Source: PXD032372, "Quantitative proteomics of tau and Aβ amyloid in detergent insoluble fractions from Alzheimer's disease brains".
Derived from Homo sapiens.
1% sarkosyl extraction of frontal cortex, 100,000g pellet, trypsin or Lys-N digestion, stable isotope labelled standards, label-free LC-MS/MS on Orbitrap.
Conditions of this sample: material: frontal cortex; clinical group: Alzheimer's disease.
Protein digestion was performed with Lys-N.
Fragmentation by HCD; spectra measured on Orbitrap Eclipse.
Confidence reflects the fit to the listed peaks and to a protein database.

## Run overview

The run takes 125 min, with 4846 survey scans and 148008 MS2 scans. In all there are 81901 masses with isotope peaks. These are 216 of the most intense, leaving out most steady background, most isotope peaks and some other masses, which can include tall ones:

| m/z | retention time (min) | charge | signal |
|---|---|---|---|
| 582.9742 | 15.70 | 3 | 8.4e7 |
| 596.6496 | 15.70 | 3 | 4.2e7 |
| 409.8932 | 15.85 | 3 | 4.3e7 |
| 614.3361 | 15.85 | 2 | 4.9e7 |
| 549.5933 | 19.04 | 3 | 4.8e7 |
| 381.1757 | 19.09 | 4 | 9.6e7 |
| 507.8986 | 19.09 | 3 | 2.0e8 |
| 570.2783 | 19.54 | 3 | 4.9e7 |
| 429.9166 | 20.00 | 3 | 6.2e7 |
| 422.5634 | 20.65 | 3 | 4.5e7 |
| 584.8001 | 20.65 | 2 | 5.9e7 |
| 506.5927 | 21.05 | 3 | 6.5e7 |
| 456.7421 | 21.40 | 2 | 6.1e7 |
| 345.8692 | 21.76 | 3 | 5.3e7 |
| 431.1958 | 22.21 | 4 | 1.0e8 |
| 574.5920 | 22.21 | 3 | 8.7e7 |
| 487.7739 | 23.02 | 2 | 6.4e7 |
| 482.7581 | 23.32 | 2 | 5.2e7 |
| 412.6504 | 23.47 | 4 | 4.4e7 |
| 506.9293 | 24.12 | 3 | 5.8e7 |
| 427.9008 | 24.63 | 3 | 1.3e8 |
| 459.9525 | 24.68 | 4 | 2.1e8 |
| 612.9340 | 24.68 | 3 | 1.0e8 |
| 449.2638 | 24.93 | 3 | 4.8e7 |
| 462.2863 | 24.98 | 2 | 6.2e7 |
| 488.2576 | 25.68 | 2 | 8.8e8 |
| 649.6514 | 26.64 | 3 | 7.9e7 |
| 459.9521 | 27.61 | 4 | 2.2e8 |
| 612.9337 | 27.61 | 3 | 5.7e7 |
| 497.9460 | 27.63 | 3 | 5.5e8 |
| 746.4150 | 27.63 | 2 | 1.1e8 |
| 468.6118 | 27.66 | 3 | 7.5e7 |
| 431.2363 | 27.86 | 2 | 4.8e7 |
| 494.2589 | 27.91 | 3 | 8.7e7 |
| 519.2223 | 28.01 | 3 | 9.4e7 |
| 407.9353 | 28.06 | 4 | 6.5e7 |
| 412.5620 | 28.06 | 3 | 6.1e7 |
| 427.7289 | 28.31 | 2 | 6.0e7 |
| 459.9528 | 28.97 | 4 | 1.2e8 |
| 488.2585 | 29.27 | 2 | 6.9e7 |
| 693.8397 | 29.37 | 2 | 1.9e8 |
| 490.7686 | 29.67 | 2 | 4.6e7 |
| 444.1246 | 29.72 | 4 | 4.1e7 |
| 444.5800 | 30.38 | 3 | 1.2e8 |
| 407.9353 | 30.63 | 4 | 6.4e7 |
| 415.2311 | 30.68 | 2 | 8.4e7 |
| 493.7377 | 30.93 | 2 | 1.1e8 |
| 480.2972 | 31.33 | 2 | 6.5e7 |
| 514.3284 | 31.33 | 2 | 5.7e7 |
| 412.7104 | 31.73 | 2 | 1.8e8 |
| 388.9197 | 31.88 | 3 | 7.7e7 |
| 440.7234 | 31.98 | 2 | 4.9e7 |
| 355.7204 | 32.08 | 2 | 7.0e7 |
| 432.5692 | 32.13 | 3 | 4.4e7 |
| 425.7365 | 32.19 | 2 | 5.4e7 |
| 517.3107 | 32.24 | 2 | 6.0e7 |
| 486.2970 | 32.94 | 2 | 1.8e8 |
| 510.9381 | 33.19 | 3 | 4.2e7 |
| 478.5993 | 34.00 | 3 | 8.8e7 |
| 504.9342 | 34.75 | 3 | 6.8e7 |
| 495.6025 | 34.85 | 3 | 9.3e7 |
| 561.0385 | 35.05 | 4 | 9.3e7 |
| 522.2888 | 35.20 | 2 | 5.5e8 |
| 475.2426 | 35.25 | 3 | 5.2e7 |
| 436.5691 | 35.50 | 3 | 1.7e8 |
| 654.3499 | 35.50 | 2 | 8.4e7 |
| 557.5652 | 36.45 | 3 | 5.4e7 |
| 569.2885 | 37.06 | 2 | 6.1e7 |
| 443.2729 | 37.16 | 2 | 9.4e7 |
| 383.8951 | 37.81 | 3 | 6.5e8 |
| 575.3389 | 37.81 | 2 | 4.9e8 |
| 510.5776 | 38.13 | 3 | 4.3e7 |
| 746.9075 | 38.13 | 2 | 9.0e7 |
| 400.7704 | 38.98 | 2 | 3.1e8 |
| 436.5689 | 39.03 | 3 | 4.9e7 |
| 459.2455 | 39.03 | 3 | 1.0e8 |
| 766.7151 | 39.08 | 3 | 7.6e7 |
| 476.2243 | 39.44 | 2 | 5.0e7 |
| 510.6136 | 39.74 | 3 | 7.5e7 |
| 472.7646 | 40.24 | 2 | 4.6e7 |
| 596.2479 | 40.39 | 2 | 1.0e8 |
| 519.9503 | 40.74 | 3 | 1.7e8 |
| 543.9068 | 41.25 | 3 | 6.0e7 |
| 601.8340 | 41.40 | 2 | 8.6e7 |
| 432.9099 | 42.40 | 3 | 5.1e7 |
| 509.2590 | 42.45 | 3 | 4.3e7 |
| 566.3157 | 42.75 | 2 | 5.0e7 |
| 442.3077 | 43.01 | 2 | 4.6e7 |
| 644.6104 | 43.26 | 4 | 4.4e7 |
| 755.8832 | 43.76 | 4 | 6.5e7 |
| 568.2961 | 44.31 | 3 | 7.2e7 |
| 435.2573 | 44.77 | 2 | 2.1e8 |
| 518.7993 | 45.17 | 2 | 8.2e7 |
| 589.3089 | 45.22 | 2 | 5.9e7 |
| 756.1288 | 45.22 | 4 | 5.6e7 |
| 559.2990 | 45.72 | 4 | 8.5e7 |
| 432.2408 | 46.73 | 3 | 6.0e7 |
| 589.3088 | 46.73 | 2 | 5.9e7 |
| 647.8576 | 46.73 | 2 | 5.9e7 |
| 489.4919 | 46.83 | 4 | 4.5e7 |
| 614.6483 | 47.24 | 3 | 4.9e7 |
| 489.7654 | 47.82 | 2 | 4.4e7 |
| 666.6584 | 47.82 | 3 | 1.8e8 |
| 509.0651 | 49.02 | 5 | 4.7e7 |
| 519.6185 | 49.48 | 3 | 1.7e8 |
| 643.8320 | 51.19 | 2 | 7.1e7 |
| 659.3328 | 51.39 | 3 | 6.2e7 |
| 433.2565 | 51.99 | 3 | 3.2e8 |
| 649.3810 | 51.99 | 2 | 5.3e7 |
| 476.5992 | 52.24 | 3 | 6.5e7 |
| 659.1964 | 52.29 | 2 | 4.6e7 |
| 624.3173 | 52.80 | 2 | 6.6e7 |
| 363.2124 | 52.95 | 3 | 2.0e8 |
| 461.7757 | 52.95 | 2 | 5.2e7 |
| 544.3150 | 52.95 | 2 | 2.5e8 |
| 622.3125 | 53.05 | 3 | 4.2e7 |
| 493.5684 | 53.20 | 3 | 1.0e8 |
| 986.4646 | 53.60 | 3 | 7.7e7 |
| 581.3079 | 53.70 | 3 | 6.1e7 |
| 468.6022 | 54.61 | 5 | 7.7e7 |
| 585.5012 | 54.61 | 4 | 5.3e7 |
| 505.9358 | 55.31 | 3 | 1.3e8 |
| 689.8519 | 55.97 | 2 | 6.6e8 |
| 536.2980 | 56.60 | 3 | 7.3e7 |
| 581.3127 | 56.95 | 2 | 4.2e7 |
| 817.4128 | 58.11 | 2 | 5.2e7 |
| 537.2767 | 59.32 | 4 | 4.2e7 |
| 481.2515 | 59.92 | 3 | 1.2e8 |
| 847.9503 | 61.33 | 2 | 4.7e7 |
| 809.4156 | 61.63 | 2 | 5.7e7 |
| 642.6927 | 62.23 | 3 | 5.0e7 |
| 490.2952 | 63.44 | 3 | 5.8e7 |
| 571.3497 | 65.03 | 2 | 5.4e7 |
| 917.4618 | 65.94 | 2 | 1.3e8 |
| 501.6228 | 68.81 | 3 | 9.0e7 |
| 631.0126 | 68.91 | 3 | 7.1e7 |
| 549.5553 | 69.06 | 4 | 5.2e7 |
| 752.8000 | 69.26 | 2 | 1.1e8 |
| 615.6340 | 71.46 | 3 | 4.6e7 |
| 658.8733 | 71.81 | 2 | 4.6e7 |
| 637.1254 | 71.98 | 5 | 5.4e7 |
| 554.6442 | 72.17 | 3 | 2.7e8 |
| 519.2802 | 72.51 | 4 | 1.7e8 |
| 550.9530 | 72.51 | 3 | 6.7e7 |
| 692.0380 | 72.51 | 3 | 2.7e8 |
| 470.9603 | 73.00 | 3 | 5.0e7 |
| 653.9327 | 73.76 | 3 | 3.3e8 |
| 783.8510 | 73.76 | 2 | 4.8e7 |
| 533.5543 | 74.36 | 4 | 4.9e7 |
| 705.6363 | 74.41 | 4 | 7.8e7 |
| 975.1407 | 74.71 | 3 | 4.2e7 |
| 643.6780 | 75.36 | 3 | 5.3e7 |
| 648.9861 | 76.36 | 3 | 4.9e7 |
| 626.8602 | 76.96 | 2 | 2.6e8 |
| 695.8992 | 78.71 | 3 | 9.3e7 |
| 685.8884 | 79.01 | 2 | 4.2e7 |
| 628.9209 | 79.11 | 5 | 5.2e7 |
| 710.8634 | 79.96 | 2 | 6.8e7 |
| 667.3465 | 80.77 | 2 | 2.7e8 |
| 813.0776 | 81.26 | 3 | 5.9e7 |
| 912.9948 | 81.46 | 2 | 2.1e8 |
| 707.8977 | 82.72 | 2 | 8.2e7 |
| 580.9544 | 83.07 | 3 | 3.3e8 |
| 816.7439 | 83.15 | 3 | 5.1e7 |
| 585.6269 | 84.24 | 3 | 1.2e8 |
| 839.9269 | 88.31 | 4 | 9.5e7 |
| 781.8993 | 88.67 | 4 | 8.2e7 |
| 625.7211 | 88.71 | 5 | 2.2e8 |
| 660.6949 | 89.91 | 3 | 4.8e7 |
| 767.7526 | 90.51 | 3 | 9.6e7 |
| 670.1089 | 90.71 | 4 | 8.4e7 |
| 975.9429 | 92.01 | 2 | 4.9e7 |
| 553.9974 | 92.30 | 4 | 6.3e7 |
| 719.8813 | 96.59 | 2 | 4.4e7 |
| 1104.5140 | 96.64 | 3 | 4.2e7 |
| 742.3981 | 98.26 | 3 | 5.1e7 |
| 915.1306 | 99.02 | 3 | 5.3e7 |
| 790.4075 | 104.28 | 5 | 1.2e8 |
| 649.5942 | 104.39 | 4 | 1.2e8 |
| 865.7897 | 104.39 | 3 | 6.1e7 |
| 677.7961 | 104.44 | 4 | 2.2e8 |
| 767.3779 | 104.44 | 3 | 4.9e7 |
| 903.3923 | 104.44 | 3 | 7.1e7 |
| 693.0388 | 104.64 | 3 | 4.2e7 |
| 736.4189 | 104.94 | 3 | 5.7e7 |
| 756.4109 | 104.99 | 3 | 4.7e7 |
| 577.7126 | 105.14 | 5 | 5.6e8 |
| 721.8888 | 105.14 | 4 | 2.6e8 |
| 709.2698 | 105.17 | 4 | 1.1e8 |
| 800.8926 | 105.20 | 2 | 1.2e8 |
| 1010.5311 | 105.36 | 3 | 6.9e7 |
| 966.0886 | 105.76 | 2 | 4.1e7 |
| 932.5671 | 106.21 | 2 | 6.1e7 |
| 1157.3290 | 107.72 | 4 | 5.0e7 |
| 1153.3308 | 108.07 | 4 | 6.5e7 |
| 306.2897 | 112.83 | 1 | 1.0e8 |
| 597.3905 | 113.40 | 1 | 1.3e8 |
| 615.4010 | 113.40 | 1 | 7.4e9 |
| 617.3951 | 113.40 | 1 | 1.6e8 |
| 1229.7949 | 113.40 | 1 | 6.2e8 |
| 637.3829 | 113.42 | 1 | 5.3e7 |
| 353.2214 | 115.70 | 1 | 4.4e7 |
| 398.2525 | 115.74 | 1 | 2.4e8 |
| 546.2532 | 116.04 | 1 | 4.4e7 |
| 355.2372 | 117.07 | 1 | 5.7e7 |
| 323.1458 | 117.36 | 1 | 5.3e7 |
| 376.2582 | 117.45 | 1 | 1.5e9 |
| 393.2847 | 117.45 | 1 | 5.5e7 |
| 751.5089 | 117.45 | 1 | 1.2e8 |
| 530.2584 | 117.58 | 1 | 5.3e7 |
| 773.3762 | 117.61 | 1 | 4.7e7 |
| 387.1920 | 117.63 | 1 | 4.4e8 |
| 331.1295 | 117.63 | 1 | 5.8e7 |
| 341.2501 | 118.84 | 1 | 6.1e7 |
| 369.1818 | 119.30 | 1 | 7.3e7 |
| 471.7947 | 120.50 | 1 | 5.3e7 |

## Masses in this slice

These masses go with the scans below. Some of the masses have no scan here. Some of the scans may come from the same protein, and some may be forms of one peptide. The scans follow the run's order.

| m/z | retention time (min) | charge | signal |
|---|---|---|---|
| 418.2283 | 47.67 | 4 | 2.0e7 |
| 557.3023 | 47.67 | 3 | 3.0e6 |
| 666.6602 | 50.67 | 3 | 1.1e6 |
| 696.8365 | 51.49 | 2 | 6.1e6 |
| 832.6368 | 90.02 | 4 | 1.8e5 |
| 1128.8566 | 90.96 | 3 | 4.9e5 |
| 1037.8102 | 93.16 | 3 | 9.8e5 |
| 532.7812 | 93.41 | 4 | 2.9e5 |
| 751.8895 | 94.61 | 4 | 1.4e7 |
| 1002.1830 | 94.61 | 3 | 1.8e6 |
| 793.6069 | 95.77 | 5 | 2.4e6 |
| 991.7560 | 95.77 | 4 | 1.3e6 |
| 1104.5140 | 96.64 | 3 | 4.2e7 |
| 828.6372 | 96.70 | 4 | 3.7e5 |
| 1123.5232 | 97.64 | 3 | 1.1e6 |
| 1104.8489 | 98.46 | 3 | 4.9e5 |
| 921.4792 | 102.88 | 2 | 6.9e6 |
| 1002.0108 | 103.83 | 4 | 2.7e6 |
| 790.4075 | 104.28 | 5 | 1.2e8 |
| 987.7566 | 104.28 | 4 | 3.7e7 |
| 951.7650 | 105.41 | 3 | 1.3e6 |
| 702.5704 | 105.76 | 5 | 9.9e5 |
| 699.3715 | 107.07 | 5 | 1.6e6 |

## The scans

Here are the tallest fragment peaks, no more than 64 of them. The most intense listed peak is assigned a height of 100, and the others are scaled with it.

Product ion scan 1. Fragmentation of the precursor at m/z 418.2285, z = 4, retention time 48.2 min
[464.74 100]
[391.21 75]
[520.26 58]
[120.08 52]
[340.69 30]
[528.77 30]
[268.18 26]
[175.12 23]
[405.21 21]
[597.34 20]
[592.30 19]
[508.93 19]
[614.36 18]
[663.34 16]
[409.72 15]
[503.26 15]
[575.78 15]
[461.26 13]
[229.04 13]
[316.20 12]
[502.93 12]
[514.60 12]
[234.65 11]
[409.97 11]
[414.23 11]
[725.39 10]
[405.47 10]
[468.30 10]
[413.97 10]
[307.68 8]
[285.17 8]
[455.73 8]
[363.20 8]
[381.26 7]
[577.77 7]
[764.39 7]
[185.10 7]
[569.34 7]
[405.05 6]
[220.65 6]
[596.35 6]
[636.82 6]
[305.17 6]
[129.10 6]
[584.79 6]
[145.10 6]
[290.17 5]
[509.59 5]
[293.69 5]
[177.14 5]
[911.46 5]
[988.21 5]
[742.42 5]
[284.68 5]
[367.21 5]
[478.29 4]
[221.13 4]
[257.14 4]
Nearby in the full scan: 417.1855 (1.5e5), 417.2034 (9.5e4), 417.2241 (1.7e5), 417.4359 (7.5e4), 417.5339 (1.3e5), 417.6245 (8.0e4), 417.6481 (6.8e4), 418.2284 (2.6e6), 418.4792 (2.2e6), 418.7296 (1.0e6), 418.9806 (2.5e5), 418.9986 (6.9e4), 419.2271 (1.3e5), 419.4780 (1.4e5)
Peak assignments:
y1 +R: 175.12
y3 +FR: 478.29
y4++ +M: 305.17
y5++ +A: 340.69
y6++ +T: 391.21
y7++ +F: 464.74
y8++ +Q: 528.77
y10++ +SE: 636.82
y12+++ +RI: 514.60
b5: 614.36
b5++: 307.68
b6 +Q: 742.42
y3-NH3: 461.26
y4-NH3: 592.30
y5-NH3: 663.34
y6-NH3: 764.39
y7-NH3: 911.46
y7-H2O++: 455.73
y8-NH3++: 520.26
y9-NH3++: 584.79
b2-NH3: 268.18
b3-NH3: 381.26
b4-NH3: 468.30
b4-NH3++: 234.65
b5-H2O: 596.35
b5-NH3: 597.34
b6-NH3: 725.39
b6-NH3++: 363.20
precursor-NH3++++: 413.97
F immonium: 120.08
precursor-NH3++++ isotope: 414.23
Proposed peptide: KRISEQFTAMFRR
Assignment confidence: 99%
Source protein: Tubulin beta-4A chain (TUBB4A, P04350) (or a close relative)

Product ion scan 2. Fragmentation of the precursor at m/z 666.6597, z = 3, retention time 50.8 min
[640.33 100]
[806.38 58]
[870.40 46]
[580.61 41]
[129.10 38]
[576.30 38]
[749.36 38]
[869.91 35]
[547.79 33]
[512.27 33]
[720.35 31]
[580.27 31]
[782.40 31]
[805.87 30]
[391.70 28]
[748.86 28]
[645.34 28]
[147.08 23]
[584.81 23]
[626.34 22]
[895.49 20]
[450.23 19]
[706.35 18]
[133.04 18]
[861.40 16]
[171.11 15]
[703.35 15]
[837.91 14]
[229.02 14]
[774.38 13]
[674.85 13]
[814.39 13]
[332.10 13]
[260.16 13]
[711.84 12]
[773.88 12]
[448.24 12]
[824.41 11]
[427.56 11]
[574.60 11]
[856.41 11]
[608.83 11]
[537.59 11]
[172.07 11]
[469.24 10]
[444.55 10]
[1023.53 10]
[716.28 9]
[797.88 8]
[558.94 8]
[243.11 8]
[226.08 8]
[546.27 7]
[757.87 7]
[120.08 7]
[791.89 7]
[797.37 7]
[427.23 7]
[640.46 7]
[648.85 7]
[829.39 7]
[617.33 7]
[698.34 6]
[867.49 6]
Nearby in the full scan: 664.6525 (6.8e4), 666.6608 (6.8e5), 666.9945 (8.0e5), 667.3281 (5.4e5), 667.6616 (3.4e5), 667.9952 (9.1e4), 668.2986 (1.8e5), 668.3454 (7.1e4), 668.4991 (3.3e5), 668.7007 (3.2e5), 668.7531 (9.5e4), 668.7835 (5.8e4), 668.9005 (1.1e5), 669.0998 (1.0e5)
Peak assignments:
y2 +GA: 147.08
y3 +I: 260.16
b4: 546.27
b5 +V: 645.34
b6 +H: 782.40
b6++: 391.70
b7 +I: 895.49
b7++: 448.24
b8 +Q: 1023.53
b8++: 512.27
b9++ +A: 547.79
b10++ +G: 576.30
b11++ +Q: 640.33
b12++ +C(+57.02): 720.35
b13++ +G: 748.86
b14++ +N: 805.87
b15++ +Q: 869.91
b12-NH3++: 711.84
b14-NH3++: 797.37
b15-NH3++: 861.40
int. IG: 171.11
int. GN: 172.07
int. NQ: 243.11
int. C(+57.02)GN: 332.10
C(cam) immonium: 133.04
b13++ isotope: 749.36
b14-NH3++ isotope: 797.88
Proposed peptide: M(+15.99)REIVHIQAGQC(+57.02)GNQIGA
Assignment confidence: 50%
Not ruled out: M(+15.99)REIVHLQAGQC(+57.02)GNQIGA (prob. 50%)
Source protein: Tubulin beta-4A chain (TUBB4A, P04350) (or a close relative)

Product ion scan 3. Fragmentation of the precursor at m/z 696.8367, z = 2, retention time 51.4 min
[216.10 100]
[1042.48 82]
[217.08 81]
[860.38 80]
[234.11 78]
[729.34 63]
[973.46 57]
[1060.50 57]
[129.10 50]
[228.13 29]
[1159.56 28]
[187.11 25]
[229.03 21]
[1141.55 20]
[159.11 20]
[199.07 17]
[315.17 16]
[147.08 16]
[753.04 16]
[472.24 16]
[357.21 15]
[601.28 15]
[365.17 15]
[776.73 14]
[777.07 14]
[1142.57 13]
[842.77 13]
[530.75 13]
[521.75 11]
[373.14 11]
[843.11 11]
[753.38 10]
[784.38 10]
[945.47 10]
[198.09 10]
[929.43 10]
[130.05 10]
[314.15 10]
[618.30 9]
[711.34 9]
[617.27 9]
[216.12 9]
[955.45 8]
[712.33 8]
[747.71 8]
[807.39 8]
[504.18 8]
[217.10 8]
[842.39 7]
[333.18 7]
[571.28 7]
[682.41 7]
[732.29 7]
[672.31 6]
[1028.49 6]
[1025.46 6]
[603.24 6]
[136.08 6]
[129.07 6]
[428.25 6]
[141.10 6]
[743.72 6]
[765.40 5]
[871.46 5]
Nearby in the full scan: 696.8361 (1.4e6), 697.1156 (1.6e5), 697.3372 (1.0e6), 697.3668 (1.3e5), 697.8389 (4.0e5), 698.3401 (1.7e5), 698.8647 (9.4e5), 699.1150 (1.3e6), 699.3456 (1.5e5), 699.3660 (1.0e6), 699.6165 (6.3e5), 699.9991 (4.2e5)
Peak assignments:
y2 +QS: 234.11
y3 +V: 333.18
b3 +KEV: 357.21
b4 +D: 472.24
b5 +E: 601.28
b6 +Q: 729.34
b6++: 365.17
b7 +M: 860.38
b8 +L: 973.46
b9 +S: 1060.50
b9++: 530.75
b10 +V: 1159.56
y2-H2O: 216.10
y2-NH3: 217.08
y3-H2O: 315.17
b6-H2O: 711.34
b6-NH3: 712.33
b7-H2O: 842.39
b8-H2O: 955.45
b9-H2O: 1042.48
b9-H2O++: 521.75
b10-H2O: 1141.55
b10-H2O++: 571.28
a8: 945.47
int. SV-CO: 159.11
int. SV: 187.11
int. VQ: 228.13
int. DEQ: 373.14
int. LSVQ: 428.25
Proposed peptide: KEVDEQMLSVQS
Assignment confidence: 99%
Source protein: Tubulin beta-4A chain (TUBB4A, P04350)

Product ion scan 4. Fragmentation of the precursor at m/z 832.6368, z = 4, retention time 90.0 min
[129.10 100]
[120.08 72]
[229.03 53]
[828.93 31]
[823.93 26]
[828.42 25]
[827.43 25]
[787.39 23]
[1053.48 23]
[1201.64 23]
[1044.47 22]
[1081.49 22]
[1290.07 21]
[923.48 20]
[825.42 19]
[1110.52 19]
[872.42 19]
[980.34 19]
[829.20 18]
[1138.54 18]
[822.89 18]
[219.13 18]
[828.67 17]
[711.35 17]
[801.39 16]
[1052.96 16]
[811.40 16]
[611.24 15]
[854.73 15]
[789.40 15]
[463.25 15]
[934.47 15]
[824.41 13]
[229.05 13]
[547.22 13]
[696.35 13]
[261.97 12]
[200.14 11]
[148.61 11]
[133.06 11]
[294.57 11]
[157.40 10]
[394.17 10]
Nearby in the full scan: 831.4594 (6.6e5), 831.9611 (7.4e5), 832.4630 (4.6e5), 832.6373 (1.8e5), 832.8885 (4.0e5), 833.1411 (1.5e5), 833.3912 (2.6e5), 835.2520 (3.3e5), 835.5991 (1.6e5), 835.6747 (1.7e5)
Peak assignments:
y2 +IS: 219.13
b8: 980.34
b9++ +L: 547.22
b10++ +Q: 611.24
b18++: 1052.96
b19++ +G: 1081.49
b18-NH3++: 1044.47
F immonium: 120.08
Proposed peptide: KEAESC(+57.02)DC(+57.02)LQGFQLTHSLGGGTGSGM(+15.99)GTLLIS
Assignment confidence: 30%
Not ruled out: KEAESC(+57.02)DC(+57.02)LQGFQLTHSLGGGTGSGM(+15.99)GTLLLS (prob. 30%)
Source protein: Tubulin beta-4A chain (TUBB4A, P04350) (or a close relative), if the peptide is right

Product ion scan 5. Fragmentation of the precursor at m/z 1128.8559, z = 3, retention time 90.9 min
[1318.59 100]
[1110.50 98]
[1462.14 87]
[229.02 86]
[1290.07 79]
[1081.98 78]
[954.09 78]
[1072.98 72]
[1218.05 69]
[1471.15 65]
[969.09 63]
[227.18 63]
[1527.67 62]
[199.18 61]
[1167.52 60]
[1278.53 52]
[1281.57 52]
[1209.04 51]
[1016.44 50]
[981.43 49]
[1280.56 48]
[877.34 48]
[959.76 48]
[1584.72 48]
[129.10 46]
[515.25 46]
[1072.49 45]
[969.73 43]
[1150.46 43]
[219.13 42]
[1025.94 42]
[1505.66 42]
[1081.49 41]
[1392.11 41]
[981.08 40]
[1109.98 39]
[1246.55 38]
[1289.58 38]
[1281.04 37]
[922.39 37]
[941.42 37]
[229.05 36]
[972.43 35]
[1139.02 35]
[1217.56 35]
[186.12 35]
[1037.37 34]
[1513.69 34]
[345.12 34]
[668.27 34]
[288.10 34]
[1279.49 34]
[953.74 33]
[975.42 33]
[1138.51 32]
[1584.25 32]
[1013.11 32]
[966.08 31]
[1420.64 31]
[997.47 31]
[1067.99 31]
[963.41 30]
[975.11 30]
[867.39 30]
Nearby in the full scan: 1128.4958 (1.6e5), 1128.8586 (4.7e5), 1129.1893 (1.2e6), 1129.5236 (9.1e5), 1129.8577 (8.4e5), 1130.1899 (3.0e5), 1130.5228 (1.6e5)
Peak assignments:
y2 +IS: 219.13
b1 +(+57.02)-K: 186.12
b4 +EAE: 515.25
b7 +SC(+57.02)D: 877.34
b8 +C(+57.02): 1037.37
b9 +L: 1150.46
b10 +Q: 1278.53
b11++ +G: 668.27
b16++: 981.43
b18++ +SL: 1081.49
b19++ +G: 1109.98
b20++ +G: 1138.51
b22++ +GT: 1217.56
b24++ +GS: 1289.58
b16-H2O++: 972.43
b17-NH3++: 1016.44
b18-H2O++: 1072.49
b18-NH3++: 1072.98
b22-NH3++: 1209.04
b24-H2O++: 1280.56
b24-NH3++: 1281.04
b28-NH3++: 1462.14
b24++ isotope: 1290.07
Proposed peptide: (+57.02)-KEAESC(+57.02)DC(+57.02)LQGFQLTHSLGGGTGSGM(+15.99)GTLLIS
Assignment confidence: 20%
Not ruled out: (+57.02)-KEAESC(+57.02)DC(+57.02)LQGFQLTHSLGGGTGSGM(+15.99)GTLLLS (prob. 20%)
Source protein: Tubulin beta-4A chain (TUBB4A, P04350) (or a close relative), if the peptide is right

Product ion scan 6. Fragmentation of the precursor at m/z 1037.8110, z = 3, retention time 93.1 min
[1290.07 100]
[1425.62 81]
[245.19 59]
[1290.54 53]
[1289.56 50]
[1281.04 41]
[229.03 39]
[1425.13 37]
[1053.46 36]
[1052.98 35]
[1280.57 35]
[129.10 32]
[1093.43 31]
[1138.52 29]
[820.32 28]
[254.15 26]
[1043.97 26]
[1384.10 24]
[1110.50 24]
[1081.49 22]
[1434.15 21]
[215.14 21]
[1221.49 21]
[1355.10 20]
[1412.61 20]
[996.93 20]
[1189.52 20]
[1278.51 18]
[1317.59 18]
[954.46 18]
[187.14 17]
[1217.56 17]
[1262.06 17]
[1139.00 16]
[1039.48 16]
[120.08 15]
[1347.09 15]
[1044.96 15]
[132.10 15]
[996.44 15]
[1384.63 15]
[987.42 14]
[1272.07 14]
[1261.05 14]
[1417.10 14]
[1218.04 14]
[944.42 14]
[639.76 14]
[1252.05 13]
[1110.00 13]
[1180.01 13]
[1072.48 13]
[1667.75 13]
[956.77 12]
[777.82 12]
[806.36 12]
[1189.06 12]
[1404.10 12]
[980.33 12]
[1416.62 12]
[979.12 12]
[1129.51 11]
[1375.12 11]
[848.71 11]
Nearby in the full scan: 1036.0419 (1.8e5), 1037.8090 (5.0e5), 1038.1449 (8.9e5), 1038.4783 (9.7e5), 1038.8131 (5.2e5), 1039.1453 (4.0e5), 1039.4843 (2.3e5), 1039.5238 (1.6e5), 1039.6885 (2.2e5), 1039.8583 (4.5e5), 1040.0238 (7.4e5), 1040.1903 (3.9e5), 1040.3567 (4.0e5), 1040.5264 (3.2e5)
Peak assignments:
y1 +L: 132.10
y2 +L: 245.19
b7: 820.32
b8 +C(+57.02): 980.33
b9 +L: 1093.43
b10 +Q: 1221.49
b11 +G: 1278.51
b11++: 639.76
b17++: 996.44
b18++ +L: 1052.98
b19++ +G: 1081.49
b20++ +G: 1110.00
b21++ +G: 1138.52
b23++ +TG: 1217.56
b24++ +S: 1261.05
b25++ +G: 1289.56
b26++ +M: 1355.10
b28++ +GT: 1434.15
b16-NH3++: 944.42
b17-H2O++: 987.42
b18-H2O++: 1043.97
b19-H2O++: 1072.48
b21-H2O++: 1129.51
b22-H2O++: 1180.01
b24-H2O++: 1252.05
b25-H2O++: 1280.57
b25-NH3++: 1281.04
b28-H2O++: 1425.13
b28-NH3++: 1425.62
int. LT-CO: 187.14
int. LT: 215.14
F immonium: 120.08
b20++ isotope: 1110.50
Proposed peptide: KEAESC(+57.02)DC(+57.02)LQGFQLTHSLGGGTGSGMGTLL
Assignment confidence: 99%
Source protein: Tubulin beta-4A chain (TUBB4A, P04350) (or a close relative)

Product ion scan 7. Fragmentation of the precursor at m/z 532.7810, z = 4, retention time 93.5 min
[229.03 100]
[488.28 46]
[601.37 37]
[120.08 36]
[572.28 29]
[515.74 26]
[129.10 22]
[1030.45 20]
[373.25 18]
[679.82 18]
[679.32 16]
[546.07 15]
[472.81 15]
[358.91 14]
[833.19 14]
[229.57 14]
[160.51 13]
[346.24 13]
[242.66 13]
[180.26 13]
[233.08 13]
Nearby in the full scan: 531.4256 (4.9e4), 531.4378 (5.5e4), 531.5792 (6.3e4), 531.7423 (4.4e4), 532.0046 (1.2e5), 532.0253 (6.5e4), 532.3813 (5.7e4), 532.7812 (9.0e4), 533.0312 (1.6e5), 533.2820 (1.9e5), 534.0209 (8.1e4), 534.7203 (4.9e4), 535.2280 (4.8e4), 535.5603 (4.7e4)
Peak assignments:
y3 +VVR: 373.25
y4 +D: 488.28
y5 +L: 601.37
b9++: 515.74
b10++ +L: 572.28
b12++ +VD: 679.32
Proposed peptide: KGH(+57.02)YTEGAELVDAVLDVVR
Assignment confidence: 15%
Not ruled out: KGHYTEGAE(+57.02)LVDAVLDVVR (prob. 10%); KGHYTE(+57.02)GAELVDAVLDVVR (prob. 10%)
Source protein: Tubulin beta-4A chain (TUBB4A, P04350) (or a close relative), if the peptide is right

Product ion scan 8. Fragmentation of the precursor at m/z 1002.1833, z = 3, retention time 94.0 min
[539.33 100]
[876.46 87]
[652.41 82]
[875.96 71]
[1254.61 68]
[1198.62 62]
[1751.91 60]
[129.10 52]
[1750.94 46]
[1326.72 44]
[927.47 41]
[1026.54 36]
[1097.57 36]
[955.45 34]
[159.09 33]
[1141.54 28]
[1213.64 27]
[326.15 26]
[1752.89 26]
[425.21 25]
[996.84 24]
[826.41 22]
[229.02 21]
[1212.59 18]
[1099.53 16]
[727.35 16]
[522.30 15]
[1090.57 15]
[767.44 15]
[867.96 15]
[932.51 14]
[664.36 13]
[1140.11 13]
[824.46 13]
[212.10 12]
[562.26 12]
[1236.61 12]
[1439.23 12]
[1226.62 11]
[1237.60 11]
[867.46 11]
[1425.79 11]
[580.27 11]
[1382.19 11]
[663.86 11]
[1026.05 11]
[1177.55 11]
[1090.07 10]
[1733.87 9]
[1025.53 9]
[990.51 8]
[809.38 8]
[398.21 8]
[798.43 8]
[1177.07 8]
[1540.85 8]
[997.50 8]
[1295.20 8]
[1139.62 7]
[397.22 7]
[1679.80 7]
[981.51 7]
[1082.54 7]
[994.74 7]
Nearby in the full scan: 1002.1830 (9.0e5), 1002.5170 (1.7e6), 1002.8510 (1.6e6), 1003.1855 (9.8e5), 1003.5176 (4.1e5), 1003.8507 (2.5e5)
Peak assignments:
y5: 539.33
y6 +I: 652.41
y7 +D: 767.44
y8 +C(+57.02): 927.47
y9 +V: 1026.54
y10 +A: 1097.57
y11 +T: 1198.62
y12 +K: 1326.72
y12++: 663.86
y13 +V: 1425.79
y16++ +PNN: 875.96
y17++ +I: 932.51
y19++ +EW: 1090.07
b5: 580.27
b6 +F: 727.35
b7 +V: 826.41
b8 +E: 955.45
b9 +W: 1141.54
b10 +I: 1254.61
b20++: 1177.07
y5-NH3: 522.30
y16-NH3++: 867.46
b5-H2O: 562.26
b7-NH3: 809.38
b10-H2O: 1236.61
b10-NH3: 1237.60
a10: 1226.62
int. PN: 212.10
int. PNN: 326.15
int. PNNV: 425.21
W immonium: 159.09
y12++ isotope: 664.36
y16-NH3++ isotope: 867.96
y16++ isotope: 876.46
y19++ isotope: 1090.57
Proposed peptide: KNSSYFVEWIPNNVKTAVC(+57.02)DIPPRGL
Assignment confidence: 99%
Source protein: Tubulin beta-4A chain (TUBB4A, P04350) (or a close relative)

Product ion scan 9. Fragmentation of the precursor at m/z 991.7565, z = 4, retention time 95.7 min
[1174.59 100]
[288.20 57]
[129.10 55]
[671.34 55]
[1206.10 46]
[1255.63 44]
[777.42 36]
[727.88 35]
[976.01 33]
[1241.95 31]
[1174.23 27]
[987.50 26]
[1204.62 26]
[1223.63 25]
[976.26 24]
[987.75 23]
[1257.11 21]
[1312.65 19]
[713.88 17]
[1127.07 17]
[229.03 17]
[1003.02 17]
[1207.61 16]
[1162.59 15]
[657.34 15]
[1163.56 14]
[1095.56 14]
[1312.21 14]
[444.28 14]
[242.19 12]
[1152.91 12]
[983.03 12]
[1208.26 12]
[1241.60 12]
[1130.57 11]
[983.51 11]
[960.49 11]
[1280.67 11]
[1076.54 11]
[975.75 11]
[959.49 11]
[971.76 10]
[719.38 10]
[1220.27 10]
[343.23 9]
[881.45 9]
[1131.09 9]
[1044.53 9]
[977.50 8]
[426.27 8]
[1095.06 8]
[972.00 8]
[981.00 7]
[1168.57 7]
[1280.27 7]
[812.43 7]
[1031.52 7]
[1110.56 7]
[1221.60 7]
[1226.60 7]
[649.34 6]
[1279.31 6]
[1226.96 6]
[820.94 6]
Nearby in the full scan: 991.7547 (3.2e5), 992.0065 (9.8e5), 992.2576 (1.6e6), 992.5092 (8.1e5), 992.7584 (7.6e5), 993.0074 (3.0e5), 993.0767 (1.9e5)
Peak assignments:
y2 +LR: 288.20
y9: 983.51
y15++: 881.45
y17++ +GV: 959.49
y18++ +S: 1003.02
y19++ +M(+15.99): 1076.54
y20++ +T: 1127.07
y21++ +A: 1162.59
y22++ +S: 1206.10
y23++ +V: 1255.63
y32+++: 1174.23
y34+++ +TT: 1241.60
y35+++ +L: 1279.31
b2 +KL: 242.19
b3 +T: 343.23
b4 +T: 444.28
b9: 977.50
b11 +LN: 1204.62
b12++ +H: 671.34
b13++ +L: 727.88
b14++ +V: 777.42
b15++ +S: 820.94
y7-NH3: 812.43
y19-CH4SO++: 1044.53
y20-CH4SO++: 1095.06
y23-CH4SO++: 1223.63
b4-H2O: 426.27
b13-NH3++: 719.38
b18-NH3++: 972.00
precursor-CH4SO++++: 975.75
precursor-NH3++++: 987.50
precursor-CH4SO++++ isotope: 976.01
precursor-CH4SO++++ 2nd isotope: 976.26
precursor-NH3++++ isotope: 987.75
y20-CH4SO++ isotope: 1095.56
Proposed peptide: KLTTPTYGDLNHLVSATM(+15.99)SGVTTC(+57.02)LRFPGQLNADLR
Assignment confidence: 90%
Source protein: Tubulin beta-4A chain (TUBB4A, P04350) (or a close relative)

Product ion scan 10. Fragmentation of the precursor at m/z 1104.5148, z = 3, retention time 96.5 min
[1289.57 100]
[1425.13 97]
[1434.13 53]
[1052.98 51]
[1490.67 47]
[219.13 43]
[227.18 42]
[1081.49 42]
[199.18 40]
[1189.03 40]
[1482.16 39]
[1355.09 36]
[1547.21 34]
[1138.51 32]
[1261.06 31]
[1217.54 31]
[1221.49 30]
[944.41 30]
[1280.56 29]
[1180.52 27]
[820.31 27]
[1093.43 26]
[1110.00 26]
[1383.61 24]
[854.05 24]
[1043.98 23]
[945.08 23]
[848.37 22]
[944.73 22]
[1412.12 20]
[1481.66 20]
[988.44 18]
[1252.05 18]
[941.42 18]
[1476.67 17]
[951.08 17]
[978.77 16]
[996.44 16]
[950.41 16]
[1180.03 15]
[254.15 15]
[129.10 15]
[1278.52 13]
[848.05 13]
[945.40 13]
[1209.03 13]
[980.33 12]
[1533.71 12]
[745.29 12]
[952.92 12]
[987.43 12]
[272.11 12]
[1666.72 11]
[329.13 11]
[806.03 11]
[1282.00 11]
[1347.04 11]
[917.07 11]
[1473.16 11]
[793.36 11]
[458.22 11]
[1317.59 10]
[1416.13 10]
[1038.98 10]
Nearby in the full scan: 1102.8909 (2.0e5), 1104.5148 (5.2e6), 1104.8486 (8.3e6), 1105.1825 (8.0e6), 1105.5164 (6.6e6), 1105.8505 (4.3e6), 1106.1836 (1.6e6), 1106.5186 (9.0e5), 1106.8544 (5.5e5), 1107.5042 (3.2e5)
Peak assignments:
y2 +IS: 219.13
b4: 458.22
b7 +SC(+57.02)D: 820.31
b8 +C(+57.02): 980.33
b9 +L: 1093.43
b10 +Q: 1221.49
b11 +G: 1278.52
b14 +FQL: 1666.72
b16++ +TH: 952.92
b17++ +S: 996.44
b18++ +L: 1052.98
b19++ +G: 1081.49
b20++ +G: 1110.00
b21++ +G: 1138.51
b22++ +T: 1189.03
b23++ +G: 1217.54
b24++ +S: 1261.06
b25++ +G: 1289.57
b26++ +M: 1355.09
b27++ +G: 1383.61
b28++ +T: 1434.13
b29++ +L: 1490.67
b30++ +L: 1547.21
b16-NH3++: 944.41
b17-H2O++: 987.43
b18-H2O++: 1043.98
b22-H2O++: 1180.03
b22-NH3++: 1180.52
b23-NH3++: 1209.03
b24-H2O++: 1252.05
b25-H2O++: 1280.56
b28-H2O++: 1425.13
b29-H2O++: 1481.66
b29-NH3++: 1482.16
int. LL-CO: 199.18
int. LL: 227.18
Proposed peptide: KEAESC(+57.02)DC(+57.02)LQGFQLTHSLGGGTGSGMGTLLIS
Assignment confidence: 50%
Not ruled out: KEAESC(+57.02)DC(+57.02)LQGFQLTHSLGGGTGSGMGTLLLS (prob. 50%)
Source protein: Tubulin beta-4A chain (TUBB4A, P04350) (or a close relative)

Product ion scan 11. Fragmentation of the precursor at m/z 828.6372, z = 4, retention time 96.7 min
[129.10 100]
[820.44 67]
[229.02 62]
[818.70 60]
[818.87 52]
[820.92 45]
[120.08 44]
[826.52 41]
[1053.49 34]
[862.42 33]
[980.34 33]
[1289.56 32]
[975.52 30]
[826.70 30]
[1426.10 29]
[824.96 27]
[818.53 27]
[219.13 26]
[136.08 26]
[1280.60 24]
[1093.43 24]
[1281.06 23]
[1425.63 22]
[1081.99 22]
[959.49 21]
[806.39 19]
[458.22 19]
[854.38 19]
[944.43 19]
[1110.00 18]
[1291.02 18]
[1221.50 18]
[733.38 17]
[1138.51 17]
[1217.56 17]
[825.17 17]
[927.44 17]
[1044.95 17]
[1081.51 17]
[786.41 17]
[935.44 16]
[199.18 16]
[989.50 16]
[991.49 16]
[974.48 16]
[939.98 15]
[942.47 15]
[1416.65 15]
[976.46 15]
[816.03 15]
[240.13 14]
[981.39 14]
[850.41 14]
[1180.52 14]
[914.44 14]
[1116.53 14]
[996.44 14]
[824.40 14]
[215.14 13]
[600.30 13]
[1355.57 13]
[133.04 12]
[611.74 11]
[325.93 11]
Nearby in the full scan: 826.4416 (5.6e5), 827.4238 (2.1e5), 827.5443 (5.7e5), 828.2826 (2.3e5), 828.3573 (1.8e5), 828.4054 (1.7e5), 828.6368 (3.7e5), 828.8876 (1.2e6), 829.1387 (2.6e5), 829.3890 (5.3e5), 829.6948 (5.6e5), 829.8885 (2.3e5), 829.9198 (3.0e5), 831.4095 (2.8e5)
Peak assignments:
y2 +IS: 219.13
b4: 458.22
b8: 980.34
b9 +L: 1093.43
b10 +Q: 1221.50
b17++: 996.44
b20++ +LGG: 1110.00
b21++ +G: 1138.51
b23++ +TG: 1217.56
b25++ +SG: 1289.56
b2-H2O: 240.13
b22-NH3++: 1180.52
b25-NH3++: 1281.06
b28-NH3++: 1425.63
F immonium: 120.08
C(cam) immonium: 133.04
Proposed peptide: KEAESC(+57.02)DC(+57.02)LQGFQLTHSLGGGTGSGMGTLLIS
Assignment confidence: 45%
Not ruled out: KEAESC(+57.02)DC(+57.02)LQGFQLTHSLGGGTGSGMGTLLLS (prob. 45%)
Source protein: Tubulin beta-4A chain (TUBB4A, P04350) (or a close relative)

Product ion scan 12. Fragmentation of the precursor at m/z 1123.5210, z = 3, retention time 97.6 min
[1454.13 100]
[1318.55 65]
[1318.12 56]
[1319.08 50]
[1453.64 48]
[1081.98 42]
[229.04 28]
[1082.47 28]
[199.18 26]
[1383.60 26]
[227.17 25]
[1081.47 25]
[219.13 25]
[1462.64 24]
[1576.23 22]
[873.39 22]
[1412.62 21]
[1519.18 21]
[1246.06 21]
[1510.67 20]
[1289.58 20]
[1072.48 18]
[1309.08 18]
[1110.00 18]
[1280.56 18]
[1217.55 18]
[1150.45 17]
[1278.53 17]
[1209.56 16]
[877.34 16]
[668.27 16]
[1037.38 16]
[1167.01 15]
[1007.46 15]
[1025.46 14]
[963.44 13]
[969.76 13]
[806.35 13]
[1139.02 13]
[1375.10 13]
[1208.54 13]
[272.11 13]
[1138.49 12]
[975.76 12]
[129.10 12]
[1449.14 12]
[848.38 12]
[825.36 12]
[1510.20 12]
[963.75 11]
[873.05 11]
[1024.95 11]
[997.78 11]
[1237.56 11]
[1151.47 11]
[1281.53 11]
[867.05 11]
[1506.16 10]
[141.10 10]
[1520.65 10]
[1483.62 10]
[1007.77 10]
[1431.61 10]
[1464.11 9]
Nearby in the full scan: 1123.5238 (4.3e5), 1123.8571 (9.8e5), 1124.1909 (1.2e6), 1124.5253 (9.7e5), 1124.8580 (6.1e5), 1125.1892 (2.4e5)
Peak assignments:
y2 +IS: 219.13
b7: 877.34
b8 +C(+57.02): 1037.38
b9 +L: 1150.45
b10 +Q: 1278.53
b11++ +G: 668.27
b17++: 1024.95
b18++ +L: 1081.47
b19++ +G: 1110.00
b20++ +G: 1138.49
b21++ +G: 1167.01
b22++ +T: 1217.55
b23++ +G: 1246.06
b24++ +S: 1289.58
b26++ +GM: 1383.60
b28++ +GT: 1462.64
b29++ +L: 1519.18
b18-H2O++: 1072.48
b22-H2O++: 1208.54
b23-NH3++: 1237.56
b24-H2O++: 1280.56
b25-H2O++: 1309.08
b26-NH3++: 1375.10
b28-H2O++: 1453.64
b28-NH3++: 1454.13
b29-NH3++: 1510.67
Proposed peptide: KE(+57.02)AESC(+57.02)DC(+57.02)LQGFQLTHSLGGGTGSGMGTLLIS
Assignment confidence: 15%
Not ruled out: KEAE(+57.02)SC(+57.02)DC(+57.02)LQGFQLTHSLGGGTGSGMGTLLIS (prob. 15%); (+57.02)-KEAESC(+57.02)DC(+57.02)LQGFQLTHSLGGGTGSGMGTLLIS (prob. 10%); (+57.02)-KEAESC(+57.02)DC(+57.02)LQGFQLTHSLGGGTGSGMGTLLLS (prob. 10%)
Source protein: Tubulin beta-4A chain (TUBB4A, P04350) (or a close relative), if the peptide is right

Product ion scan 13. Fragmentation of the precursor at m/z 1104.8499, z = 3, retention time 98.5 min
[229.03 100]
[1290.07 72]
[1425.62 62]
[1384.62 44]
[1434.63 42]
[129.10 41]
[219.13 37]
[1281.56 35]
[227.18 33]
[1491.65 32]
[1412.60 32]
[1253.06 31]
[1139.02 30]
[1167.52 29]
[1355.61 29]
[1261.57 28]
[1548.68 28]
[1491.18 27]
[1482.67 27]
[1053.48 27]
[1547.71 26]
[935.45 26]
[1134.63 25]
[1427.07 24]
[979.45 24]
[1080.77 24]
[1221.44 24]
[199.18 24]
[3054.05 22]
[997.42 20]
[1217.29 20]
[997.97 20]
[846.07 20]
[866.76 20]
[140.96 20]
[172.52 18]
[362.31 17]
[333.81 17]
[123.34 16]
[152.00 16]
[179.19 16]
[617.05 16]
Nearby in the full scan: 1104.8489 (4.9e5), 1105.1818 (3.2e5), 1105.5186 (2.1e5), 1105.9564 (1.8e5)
Peak assignments:
y2 +IS: 219.13
b18++: 1053.48
b21++ +GGG: 1139.02
b24++ +TGS: 1261.57
b25++ +G: 1290.07
b26++ +M: 1355.61
b28++ +GT: 1434.63
b29++ +L: 1491.18
b30++ +L: 1547.71
b24-NH3++: 1253.06
b25-NH3++: 1281.56
b28-H2O++: 1425.62
b29-NH3++: 1482.67
Proposed peptide: KEAESC(+57.02)DC(+57.02)LQ(+0.98)GFQLTHSLGGGTGSGMGTLLIS
Assignment confidence: 30%
Not ruled out: KEAESC(+57.02)DC(+57.02)LQ(+0.98)GFQLTHSLGGGTGSGMGTLLLS (prob. 30%); KEAESC(+57.02)DC(+57.02)LQGFQ(+0.98)LTHSLGGGTGSGMGTLLIS (prob. 25%)
Source protein: Tubulin beta-4A chain (TUBB4A, P04350) (or a close relative)

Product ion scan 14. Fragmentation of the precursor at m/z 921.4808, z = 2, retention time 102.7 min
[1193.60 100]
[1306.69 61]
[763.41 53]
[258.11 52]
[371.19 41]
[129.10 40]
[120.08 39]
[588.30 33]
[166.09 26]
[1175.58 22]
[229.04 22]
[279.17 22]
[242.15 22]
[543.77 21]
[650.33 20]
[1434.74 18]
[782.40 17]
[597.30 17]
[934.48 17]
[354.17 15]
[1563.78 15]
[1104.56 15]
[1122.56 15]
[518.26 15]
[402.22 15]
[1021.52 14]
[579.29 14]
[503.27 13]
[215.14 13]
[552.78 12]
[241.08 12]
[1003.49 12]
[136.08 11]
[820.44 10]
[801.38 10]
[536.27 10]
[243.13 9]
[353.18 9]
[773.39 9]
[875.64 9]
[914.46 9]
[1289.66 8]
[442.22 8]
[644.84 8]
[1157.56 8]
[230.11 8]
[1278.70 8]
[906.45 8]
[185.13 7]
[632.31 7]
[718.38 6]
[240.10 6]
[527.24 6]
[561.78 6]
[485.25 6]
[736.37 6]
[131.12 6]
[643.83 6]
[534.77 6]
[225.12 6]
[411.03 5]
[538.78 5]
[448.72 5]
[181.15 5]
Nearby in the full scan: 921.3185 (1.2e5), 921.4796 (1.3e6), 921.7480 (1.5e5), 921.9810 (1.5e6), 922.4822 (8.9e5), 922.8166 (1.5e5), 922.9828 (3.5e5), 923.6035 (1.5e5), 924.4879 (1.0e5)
Peak assignments:
y1 +F: 166.09
y2 +L: 279.17
y4 +QE: 536.27
b4: 402.22
b5 +T: 503.27
b6 +F: 650.33
b7 +I: 763.41
b8 +G: 820.44
b9 +N: 934.48
b10 +S: 1021.52
b11 +T: 1122.56
b11++: 561.78
b12 +A: 1193.60
b12++: 597.30
b13 +I: 1306.69
b14 +Q: 1434.74
b15 +E: 1563.78
b15++: 782.40
y4-H2O: 518.26
b5-H2O: 485.25
b6-H2O: 632.31
b11-H2O: 1104.56
b11-H2O++: 552.78
b12-H2O: 1175.58
b12-H2O++: 588.30
b13-NH3: 1289.66
b13-H2O++: 644.84
b15-H2O++: 773.39
int. AI: 185.13
int. EL-CO: 215.14
int. EL-H2O: 225.12
int. QE-CO: 230.11
int. QE-H2O: 240.10
int. IQ: 242.15
int. EL: 243.13
int. QE: 258.11
int. IQE-H2O: 353.18
int. IQE: 371.19
F immonium: 120.08
Proposed peptide: KMAATFIGNSTAIQELF
Assignment confidence: 90%
Source protein: Tubulin beta-4A chain (TUBB4A, P04350)

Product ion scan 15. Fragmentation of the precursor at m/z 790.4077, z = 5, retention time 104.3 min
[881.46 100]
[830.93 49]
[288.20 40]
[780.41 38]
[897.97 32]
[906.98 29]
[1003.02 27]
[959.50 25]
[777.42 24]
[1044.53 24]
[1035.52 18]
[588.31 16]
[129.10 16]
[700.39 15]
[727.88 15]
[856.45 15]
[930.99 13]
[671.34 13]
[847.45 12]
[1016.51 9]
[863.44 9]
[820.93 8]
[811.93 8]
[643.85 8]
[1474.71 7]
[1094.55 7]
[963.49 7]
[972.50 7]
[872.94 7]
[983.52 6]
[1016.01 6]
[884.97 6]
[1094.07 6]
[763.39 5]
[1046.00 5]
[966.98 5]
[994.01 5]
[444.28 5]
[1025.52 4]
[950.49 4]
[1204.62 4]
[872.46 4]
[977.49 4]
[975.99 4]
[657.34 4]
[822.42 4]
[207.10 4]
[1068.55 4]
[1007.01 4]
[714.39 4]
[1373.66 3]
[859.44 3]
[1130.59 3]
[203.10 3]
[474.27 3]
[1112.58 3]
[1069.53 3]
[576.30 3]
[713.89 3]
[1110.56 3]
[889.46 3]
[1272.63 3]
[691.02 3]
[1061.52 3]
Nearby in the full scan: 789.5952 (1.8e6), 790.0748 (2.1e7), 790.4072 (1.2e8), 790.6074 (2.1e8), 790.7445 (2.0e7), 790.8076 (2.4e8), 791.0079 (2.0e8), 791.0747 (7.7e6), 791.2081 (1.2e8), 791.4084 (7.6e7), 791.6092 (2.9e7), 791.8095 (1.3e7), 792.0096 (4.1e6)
Against scan 9, the neutral mass is about 15.99 Da lighter. The peaks in common include that scan's b13++, b14++, b15++, y2, y9, y15++, y17++ and y18++.
Peak assignments:
y2 +LR: 288.20
y4 +AD: 474.27
y5 +N: 588.31
y9: 983.52
y10 +F: 1130.59
y11++ +R: 643.85
y12++ +L: 700.39
y13++ +C(+57.02): 780.41
y14++ +T: 830.93
y15++ +T: 881.46
y16++ +V: 930.99
y17++ +G: 959.50
y18++ +S: 1003.02
b4: 444.28
b9: 977.49
b11 +LN: 1204.62
b12++ +H: 671.34
b13++ +L: 727.88
b14++ +V: 777.42
b15++ +S: 820.93
b16++ +A: 856.45
b17++ +T: 906.98
b18++ +M: 972.50
b19++ +S: 1016.01
b20++ +G: 1044.53
b21++ +V: 1094.07
b22+++ +T: 763.39
y10-H2O: 1112.58
y14-NH3++: 822.42
y15-H2O++: 872.46
y15-NH3++: 872.94
y17-H2O++: 950.49
y18-H2O++: 994.01
y20-NH3++: 1110.56
b15-H2O++: 811.93
b16-H2O++: 847.45
b17-H2O++: 897.97
b18-H2O++: 963.49
b19-H2O++: 1007.01
b20-H2O++: 1035.52
int. TT: 203.10
b19++ isotope: 1016.51
Proposed peptide: KLTTPTYGDLNHLVSATMSGVTTC(+57.02)LRFPGQLNADLR
Assignment confidence: 99%
Source protein: Tubulin beta-4A chain (TUBB4A, P04350) (or a close relative)

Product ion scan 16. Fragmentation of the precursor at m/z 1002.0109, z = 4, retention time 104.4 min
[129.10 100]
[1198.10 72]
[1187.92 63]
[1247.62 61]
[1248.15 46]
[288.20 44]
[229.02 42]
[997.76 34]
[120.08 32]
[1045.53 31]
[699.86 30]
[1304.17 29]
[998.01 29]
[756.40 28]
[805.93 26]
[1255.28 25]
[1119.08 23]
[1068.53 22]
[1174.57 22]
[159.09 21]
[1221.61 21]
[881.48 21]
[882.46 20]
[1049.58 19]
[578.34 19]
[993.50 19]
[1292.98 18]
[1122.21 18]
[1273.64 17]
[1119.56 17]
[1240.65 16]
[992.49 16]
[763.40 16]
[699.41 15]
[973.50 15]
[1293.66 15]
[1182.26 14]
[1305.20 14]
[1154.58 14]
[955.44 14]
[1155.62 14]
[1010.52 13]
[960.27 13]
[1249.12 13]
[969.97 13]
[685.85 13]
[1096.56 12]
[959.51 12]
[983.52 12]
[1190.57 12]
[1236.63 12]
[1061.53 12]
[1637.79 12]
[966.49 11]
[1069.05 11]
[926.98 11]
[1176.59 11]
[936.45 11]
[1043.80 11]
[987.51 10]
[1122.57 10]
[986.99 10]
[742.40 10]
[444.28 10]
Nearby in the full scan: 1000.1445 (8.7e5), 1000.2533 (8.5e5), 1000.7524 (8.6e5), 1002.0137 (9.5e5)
Peak assignments:
y2 +LR: 288.20
y9: 983.52
y17++: 959.51
y19++ +MS: 1068.53
y20++ +T: 1119.08
y21++ +A: 1154.58
y22++ +S: 1198.10
y23++ +V: 1247.62
y24++ +L: 1304.17
y32+++: 1187.92
y33+++ +T: 1221.61
y34+++ +T: 1255.28
y35+++ +L: 1292.98
b4: 444.28
b12++: 699.86
b13++ +L: 756.40
b14++ +V: 805.93
b21++: 1122.57
y9-NH3: 966.49
b17-NH3++: 926.98
b18-NH3++: 992.49
precursor-NH3++++: 997.76
F immonium: 120.08
precursor-NH3++++ isotope: 998.01
Proposed peptide: KLTTPTYGDLNH(+57.02)LVSATMSGVTTC(+57.02)LRFPGQLNADLR
Assignment confidence: 30%
Not ruled out: KLTTPTYGD(+57.02)LNHLVSATMSGVTTC(+57.02)LRFPGQLNADLR (prob. 10%)
Source protein: Tubulin beta-4A chain (TUBB4A, P04350) (or a close relative), if the peptide is right

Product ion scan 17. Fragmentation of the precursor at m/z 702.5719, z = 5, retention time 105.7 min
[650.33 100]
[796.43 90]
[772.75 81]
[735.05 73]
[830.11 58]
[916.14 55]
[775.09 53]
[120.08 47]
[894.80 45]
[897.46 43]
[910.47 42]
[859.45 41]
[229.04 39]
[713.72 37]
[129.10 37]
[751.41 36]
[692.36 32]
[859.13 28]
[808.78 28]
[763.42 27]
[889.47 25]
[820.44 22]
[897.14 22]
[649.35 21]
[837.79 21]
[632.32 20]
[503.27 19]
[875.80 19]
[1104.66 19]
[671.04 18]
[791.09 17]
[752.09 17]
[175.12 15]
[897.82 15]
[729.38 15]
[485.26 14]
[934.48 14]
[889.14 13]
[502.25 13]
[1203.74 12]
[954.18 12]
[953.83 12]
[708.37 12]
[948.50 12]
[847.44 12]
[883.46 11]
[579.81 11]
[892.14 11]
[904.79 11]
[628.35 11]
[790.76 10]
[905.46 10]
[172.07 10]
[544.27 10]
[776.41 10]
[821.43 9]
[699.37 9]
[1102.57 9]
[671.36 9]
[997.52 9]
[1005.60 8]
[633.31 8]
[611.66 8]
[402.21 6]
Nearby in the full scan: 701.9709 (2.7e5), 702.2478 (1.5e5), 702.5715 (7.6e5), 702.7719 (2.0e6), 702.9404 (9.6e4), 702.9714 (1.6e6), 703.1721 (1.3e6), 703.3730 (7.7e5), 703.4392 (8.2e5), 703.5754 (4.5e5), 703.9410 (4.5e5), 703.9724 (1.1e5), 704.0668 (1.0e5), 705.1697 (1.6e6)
Relative to scan 14, this peptide measures about 1666.88 Da heavier. Shared peaks include that scan's b4, b5, b6, b7, b8 and b9.
Peak assignments:
y1 +R: 175.12
y14+++: 611.66
y15+++ +L: 649.35
y16+++ +E: 692.36
y17+++ +Q: 735.05
y18+++ +I: 772.75
y19+++ +A: 796.43
y20+++ +T: 830.11
y21+++ +S: 859.13
y22+++ +N: 897.14
y23+++ +G: 916.14
y24+++ +I: 953.83
b4: 402.21
b5 +T: 503.27
b6 +F: 650.33
b7 +I: 763.42
b8 +G: 820.44
b9 +N: 934.48
b5-H2O: 485.26
b6-H2O: 632.32
b6-NH3: 633.31
b10-H2O++: 502.25
int. GN: 172.07
F immonium: 120.08
y22+++ isotope: 897.46
Proposed peptide: KMAATFIGNSTAIQELFKRISEQFTAM(+15.99)FRR
Assignment confidence: 90%
Source protein: Tubulin beta-4A chain (TUBB4A, P04350)

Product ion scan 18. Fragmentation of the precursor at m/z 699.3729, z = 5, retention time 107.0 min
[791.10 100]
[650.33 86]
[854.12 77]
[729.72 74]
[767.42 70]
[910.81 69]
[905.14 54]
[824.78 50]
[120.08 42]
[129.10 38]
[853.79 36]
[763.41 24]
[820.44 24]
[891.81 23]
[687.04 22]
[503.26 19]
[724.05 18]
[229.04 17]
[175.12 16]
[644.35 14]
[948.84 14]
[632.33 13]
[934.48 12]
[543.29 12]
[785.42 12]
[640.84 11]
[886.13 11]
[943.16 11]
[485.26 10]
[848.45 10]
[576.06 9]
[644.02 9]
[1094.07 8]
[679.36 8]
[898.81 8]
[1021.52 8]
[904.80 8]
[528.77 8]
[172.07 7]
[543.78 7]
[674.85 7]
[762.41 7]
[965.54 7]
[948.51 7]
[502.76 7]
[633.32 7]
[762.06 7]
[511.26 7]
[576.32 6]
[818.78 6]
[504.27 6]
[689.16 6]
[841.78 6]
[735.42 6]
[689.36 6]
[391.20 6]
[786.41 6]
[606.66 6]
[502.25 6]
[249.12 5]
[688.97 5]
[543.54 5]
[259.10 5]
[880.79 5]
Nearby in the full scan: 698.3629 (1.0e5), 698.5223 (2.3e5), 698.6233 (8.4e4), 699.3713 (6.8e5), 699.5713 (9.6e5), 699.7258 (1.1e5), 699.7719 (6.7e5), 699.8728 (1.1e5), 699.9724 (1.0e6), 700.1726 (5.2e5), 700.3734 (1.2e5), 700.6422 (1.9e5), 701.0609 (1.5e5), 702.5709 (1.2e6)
Compared with scan 17, the neutral mass is about 16.00 Da lighter. Recurring here: scan 17's b5, b6, b7, b8, b9 and y1. Moved by the same mass, divided by the ion's charge: scan 17's y15+++ to 644.02, y16+++ to 687.04, y17+++ to 729.72, y18+++ to 767.42, y19+++ to 791.10.
Peak assignments:
y1 +R: 175.12
y8++: 528.77
y15++: 965.54
y15+++: 644.02
y16+++ +E: 687.04
y17++ +Q: 1094.07
y17+++: 729.72
y18+++ +I: 767.42
y19+++ +A: 791.10
y20+++ +T: 824.78
y21+++ +S: 853.79
y22+++ +N: 891.81
y23+++ +G: 910.81
y24+++ +I: 948.51
b5: 503.26
b6 +F: 650.33
b7 +I: 763.41
b8 +G: 820.44
b9 +N: 934.48
b10 +S: 1021.52
b10++: 511.26
b24+++: 904.80
y12-H2O++: 762.41
b5-H2O: 485.26
b6-H2O: 632.33
b6-NH3: 633.32
b10-H2O++: 502.25
b10-NH3++: 502.76
a7: 735.42
int. GN: 172.07
int. TF: 249.12
int. GNS: 259.10
int. AATF: 391.20
F immonium: 120.08
y15+++ isotope: 644.35
y21+++ isotope: 854.12
Proposed peptide: KMAATFIGNSTAIQELFKRISEQFTAMFRR
Assignment confidence: 90%
Source protein: Tubulin beta-4A chain (TUBB4A, P04350)

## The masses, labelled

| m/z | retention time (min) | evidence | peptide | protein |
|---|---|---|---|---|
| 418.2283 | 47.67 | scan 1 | KRISEQFTAMFRR | TUBB4A (or a close relative) |
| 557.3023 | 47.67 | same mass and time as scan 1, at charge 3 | KRISEQFTAMFRR | TUBB4A (or a close relative) |
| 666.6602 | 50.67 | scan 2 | M(+15.99)REIVHIQAGQC(+57.02)GNQIGA (I or L uncertain) | TUBB4A (or a close relative) |
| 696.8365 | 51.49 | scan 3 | KEVDEQMLSVQS | TUBB4A |
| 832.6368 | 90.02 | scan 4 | KEAESC(+57.02)DC(+57.02)LQGFQLTHSLGGGTGSGM(+15.99)GTLLIS (only a guess) | TUBB4A (or a close relative), if the peptide is right |
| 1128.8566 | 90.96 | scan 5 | (+57.02)-KEAESC(+57.02)DC(+57.02)LQGFQLTHSLGGGTGSGM(+15.99)GTLLIS (only a guess) | TUBB4A (or a close relative), if the peptide is right |
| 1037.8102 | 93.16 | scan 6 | KEAESC(+57.02)DC(+57.02)LQGFQLTHSLGGGTGSGMGTLL | TUBB4A (or a close relative) |
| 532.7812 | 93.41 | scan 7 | KGH(+57.02)YTEGAELVDAVLDVVR (only a guess) | TUBB4A (or a close relative), if the peptide is right |
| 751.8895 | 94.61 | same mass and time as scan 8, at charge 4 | KNSSYFVEWIPNNVKTAVC(+57.02)DIPPRGL | TUBB4A (or a close relative) |
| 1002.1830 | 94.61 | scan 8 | KNSSYFVEWIPNNVKTAVC(+57.02)DIPPRGL | TUBB4A (or a close relative) |
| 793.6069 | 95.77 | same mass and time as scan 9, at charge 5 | KLTTPTYGDLNHLVSATM(+15.99)SGVTTC(+57.02)LRFPGQLNADLR | TUBB4A (or a close relative) |
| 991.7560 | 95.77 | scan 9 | KLTTPTYGDLNHLVSATM(+15.99)SGVTTC(+57.02)LRFPGQLNADLR | TUBB4A (or a close relative) |
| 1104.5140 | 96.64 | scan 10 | KEAESC(+57.02)DC(+57.02)LQGFQLTHSLGGGTGSGMGTLLIS (I or L uncertain) | TUBB4A (or a close relative) |
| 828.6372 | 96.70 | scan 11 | KEAESC(+57.02)DC(+57.02)LQGFQLTHSLGGGTGSGMGTLLIS (I or L uncertain) | TUBB4A (or a close relative) |
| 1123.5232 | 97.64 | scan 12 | KE(+57.02)AESC(+57.02)DC(+57.02)LQGFQLTHSLGGGTGSGMGTLLIS (only a guess) | TUBB4A (or a close relative), if the peptide is right |
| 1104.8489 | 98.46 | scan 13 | KEAESC(+57.02)DC(+57.02)LQ(+0.98)GFQLTHSLGGGTGSGMGTLLIS (site uncertain) | TUBB4A (or a close relative) |
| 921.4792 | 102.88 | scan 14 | KMAATFIGNSTAIQELF | TUBB4A |
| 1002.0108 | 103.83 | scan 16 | KLTTPTYGDLNH(+57.02)LVSATMSGVTTC(+57.02)LRFPGQLNADLR (only a guess) | TUBB4A (or a close relative), if the peptide is right |
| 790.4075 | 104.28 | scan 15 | KLTTPTYGDLNHLVSATMSGVTTC(+57.02)LRFPGQLNADLR | TUBB4A (or a close relative) |
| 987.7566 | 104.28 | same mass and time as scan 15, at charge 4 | KLTTPTYGDLNHLVSATMSGVTTC(+57.02)LRFPGQLNADLR | TUBB4A (or a close relative) |
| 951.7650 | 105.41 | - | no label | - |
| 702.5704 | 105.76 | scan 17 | KMAATFIGNSTAIQELFKRISEQFTAM(+15.99)FRR | TUBB4A |
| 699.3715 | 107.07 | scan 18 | KMAATFIGNSTAIQELFKRISEQFTAMFRR | TUBB4A |

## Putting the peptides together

- Scans 1, 2, 3, 6, 8, 9, 10, 11, 13, 14, 15, 17 and 18: 9 peptides of Tubulin beta-4A chain (TUBB4A, P04350). These scans cover residues 1-18, 122-153, 216-251 and 324-391 of its 444 residues. 6 of the peptides could also come from a close relative. Scans 4, 5, 7, 12 and 16 may belong here too.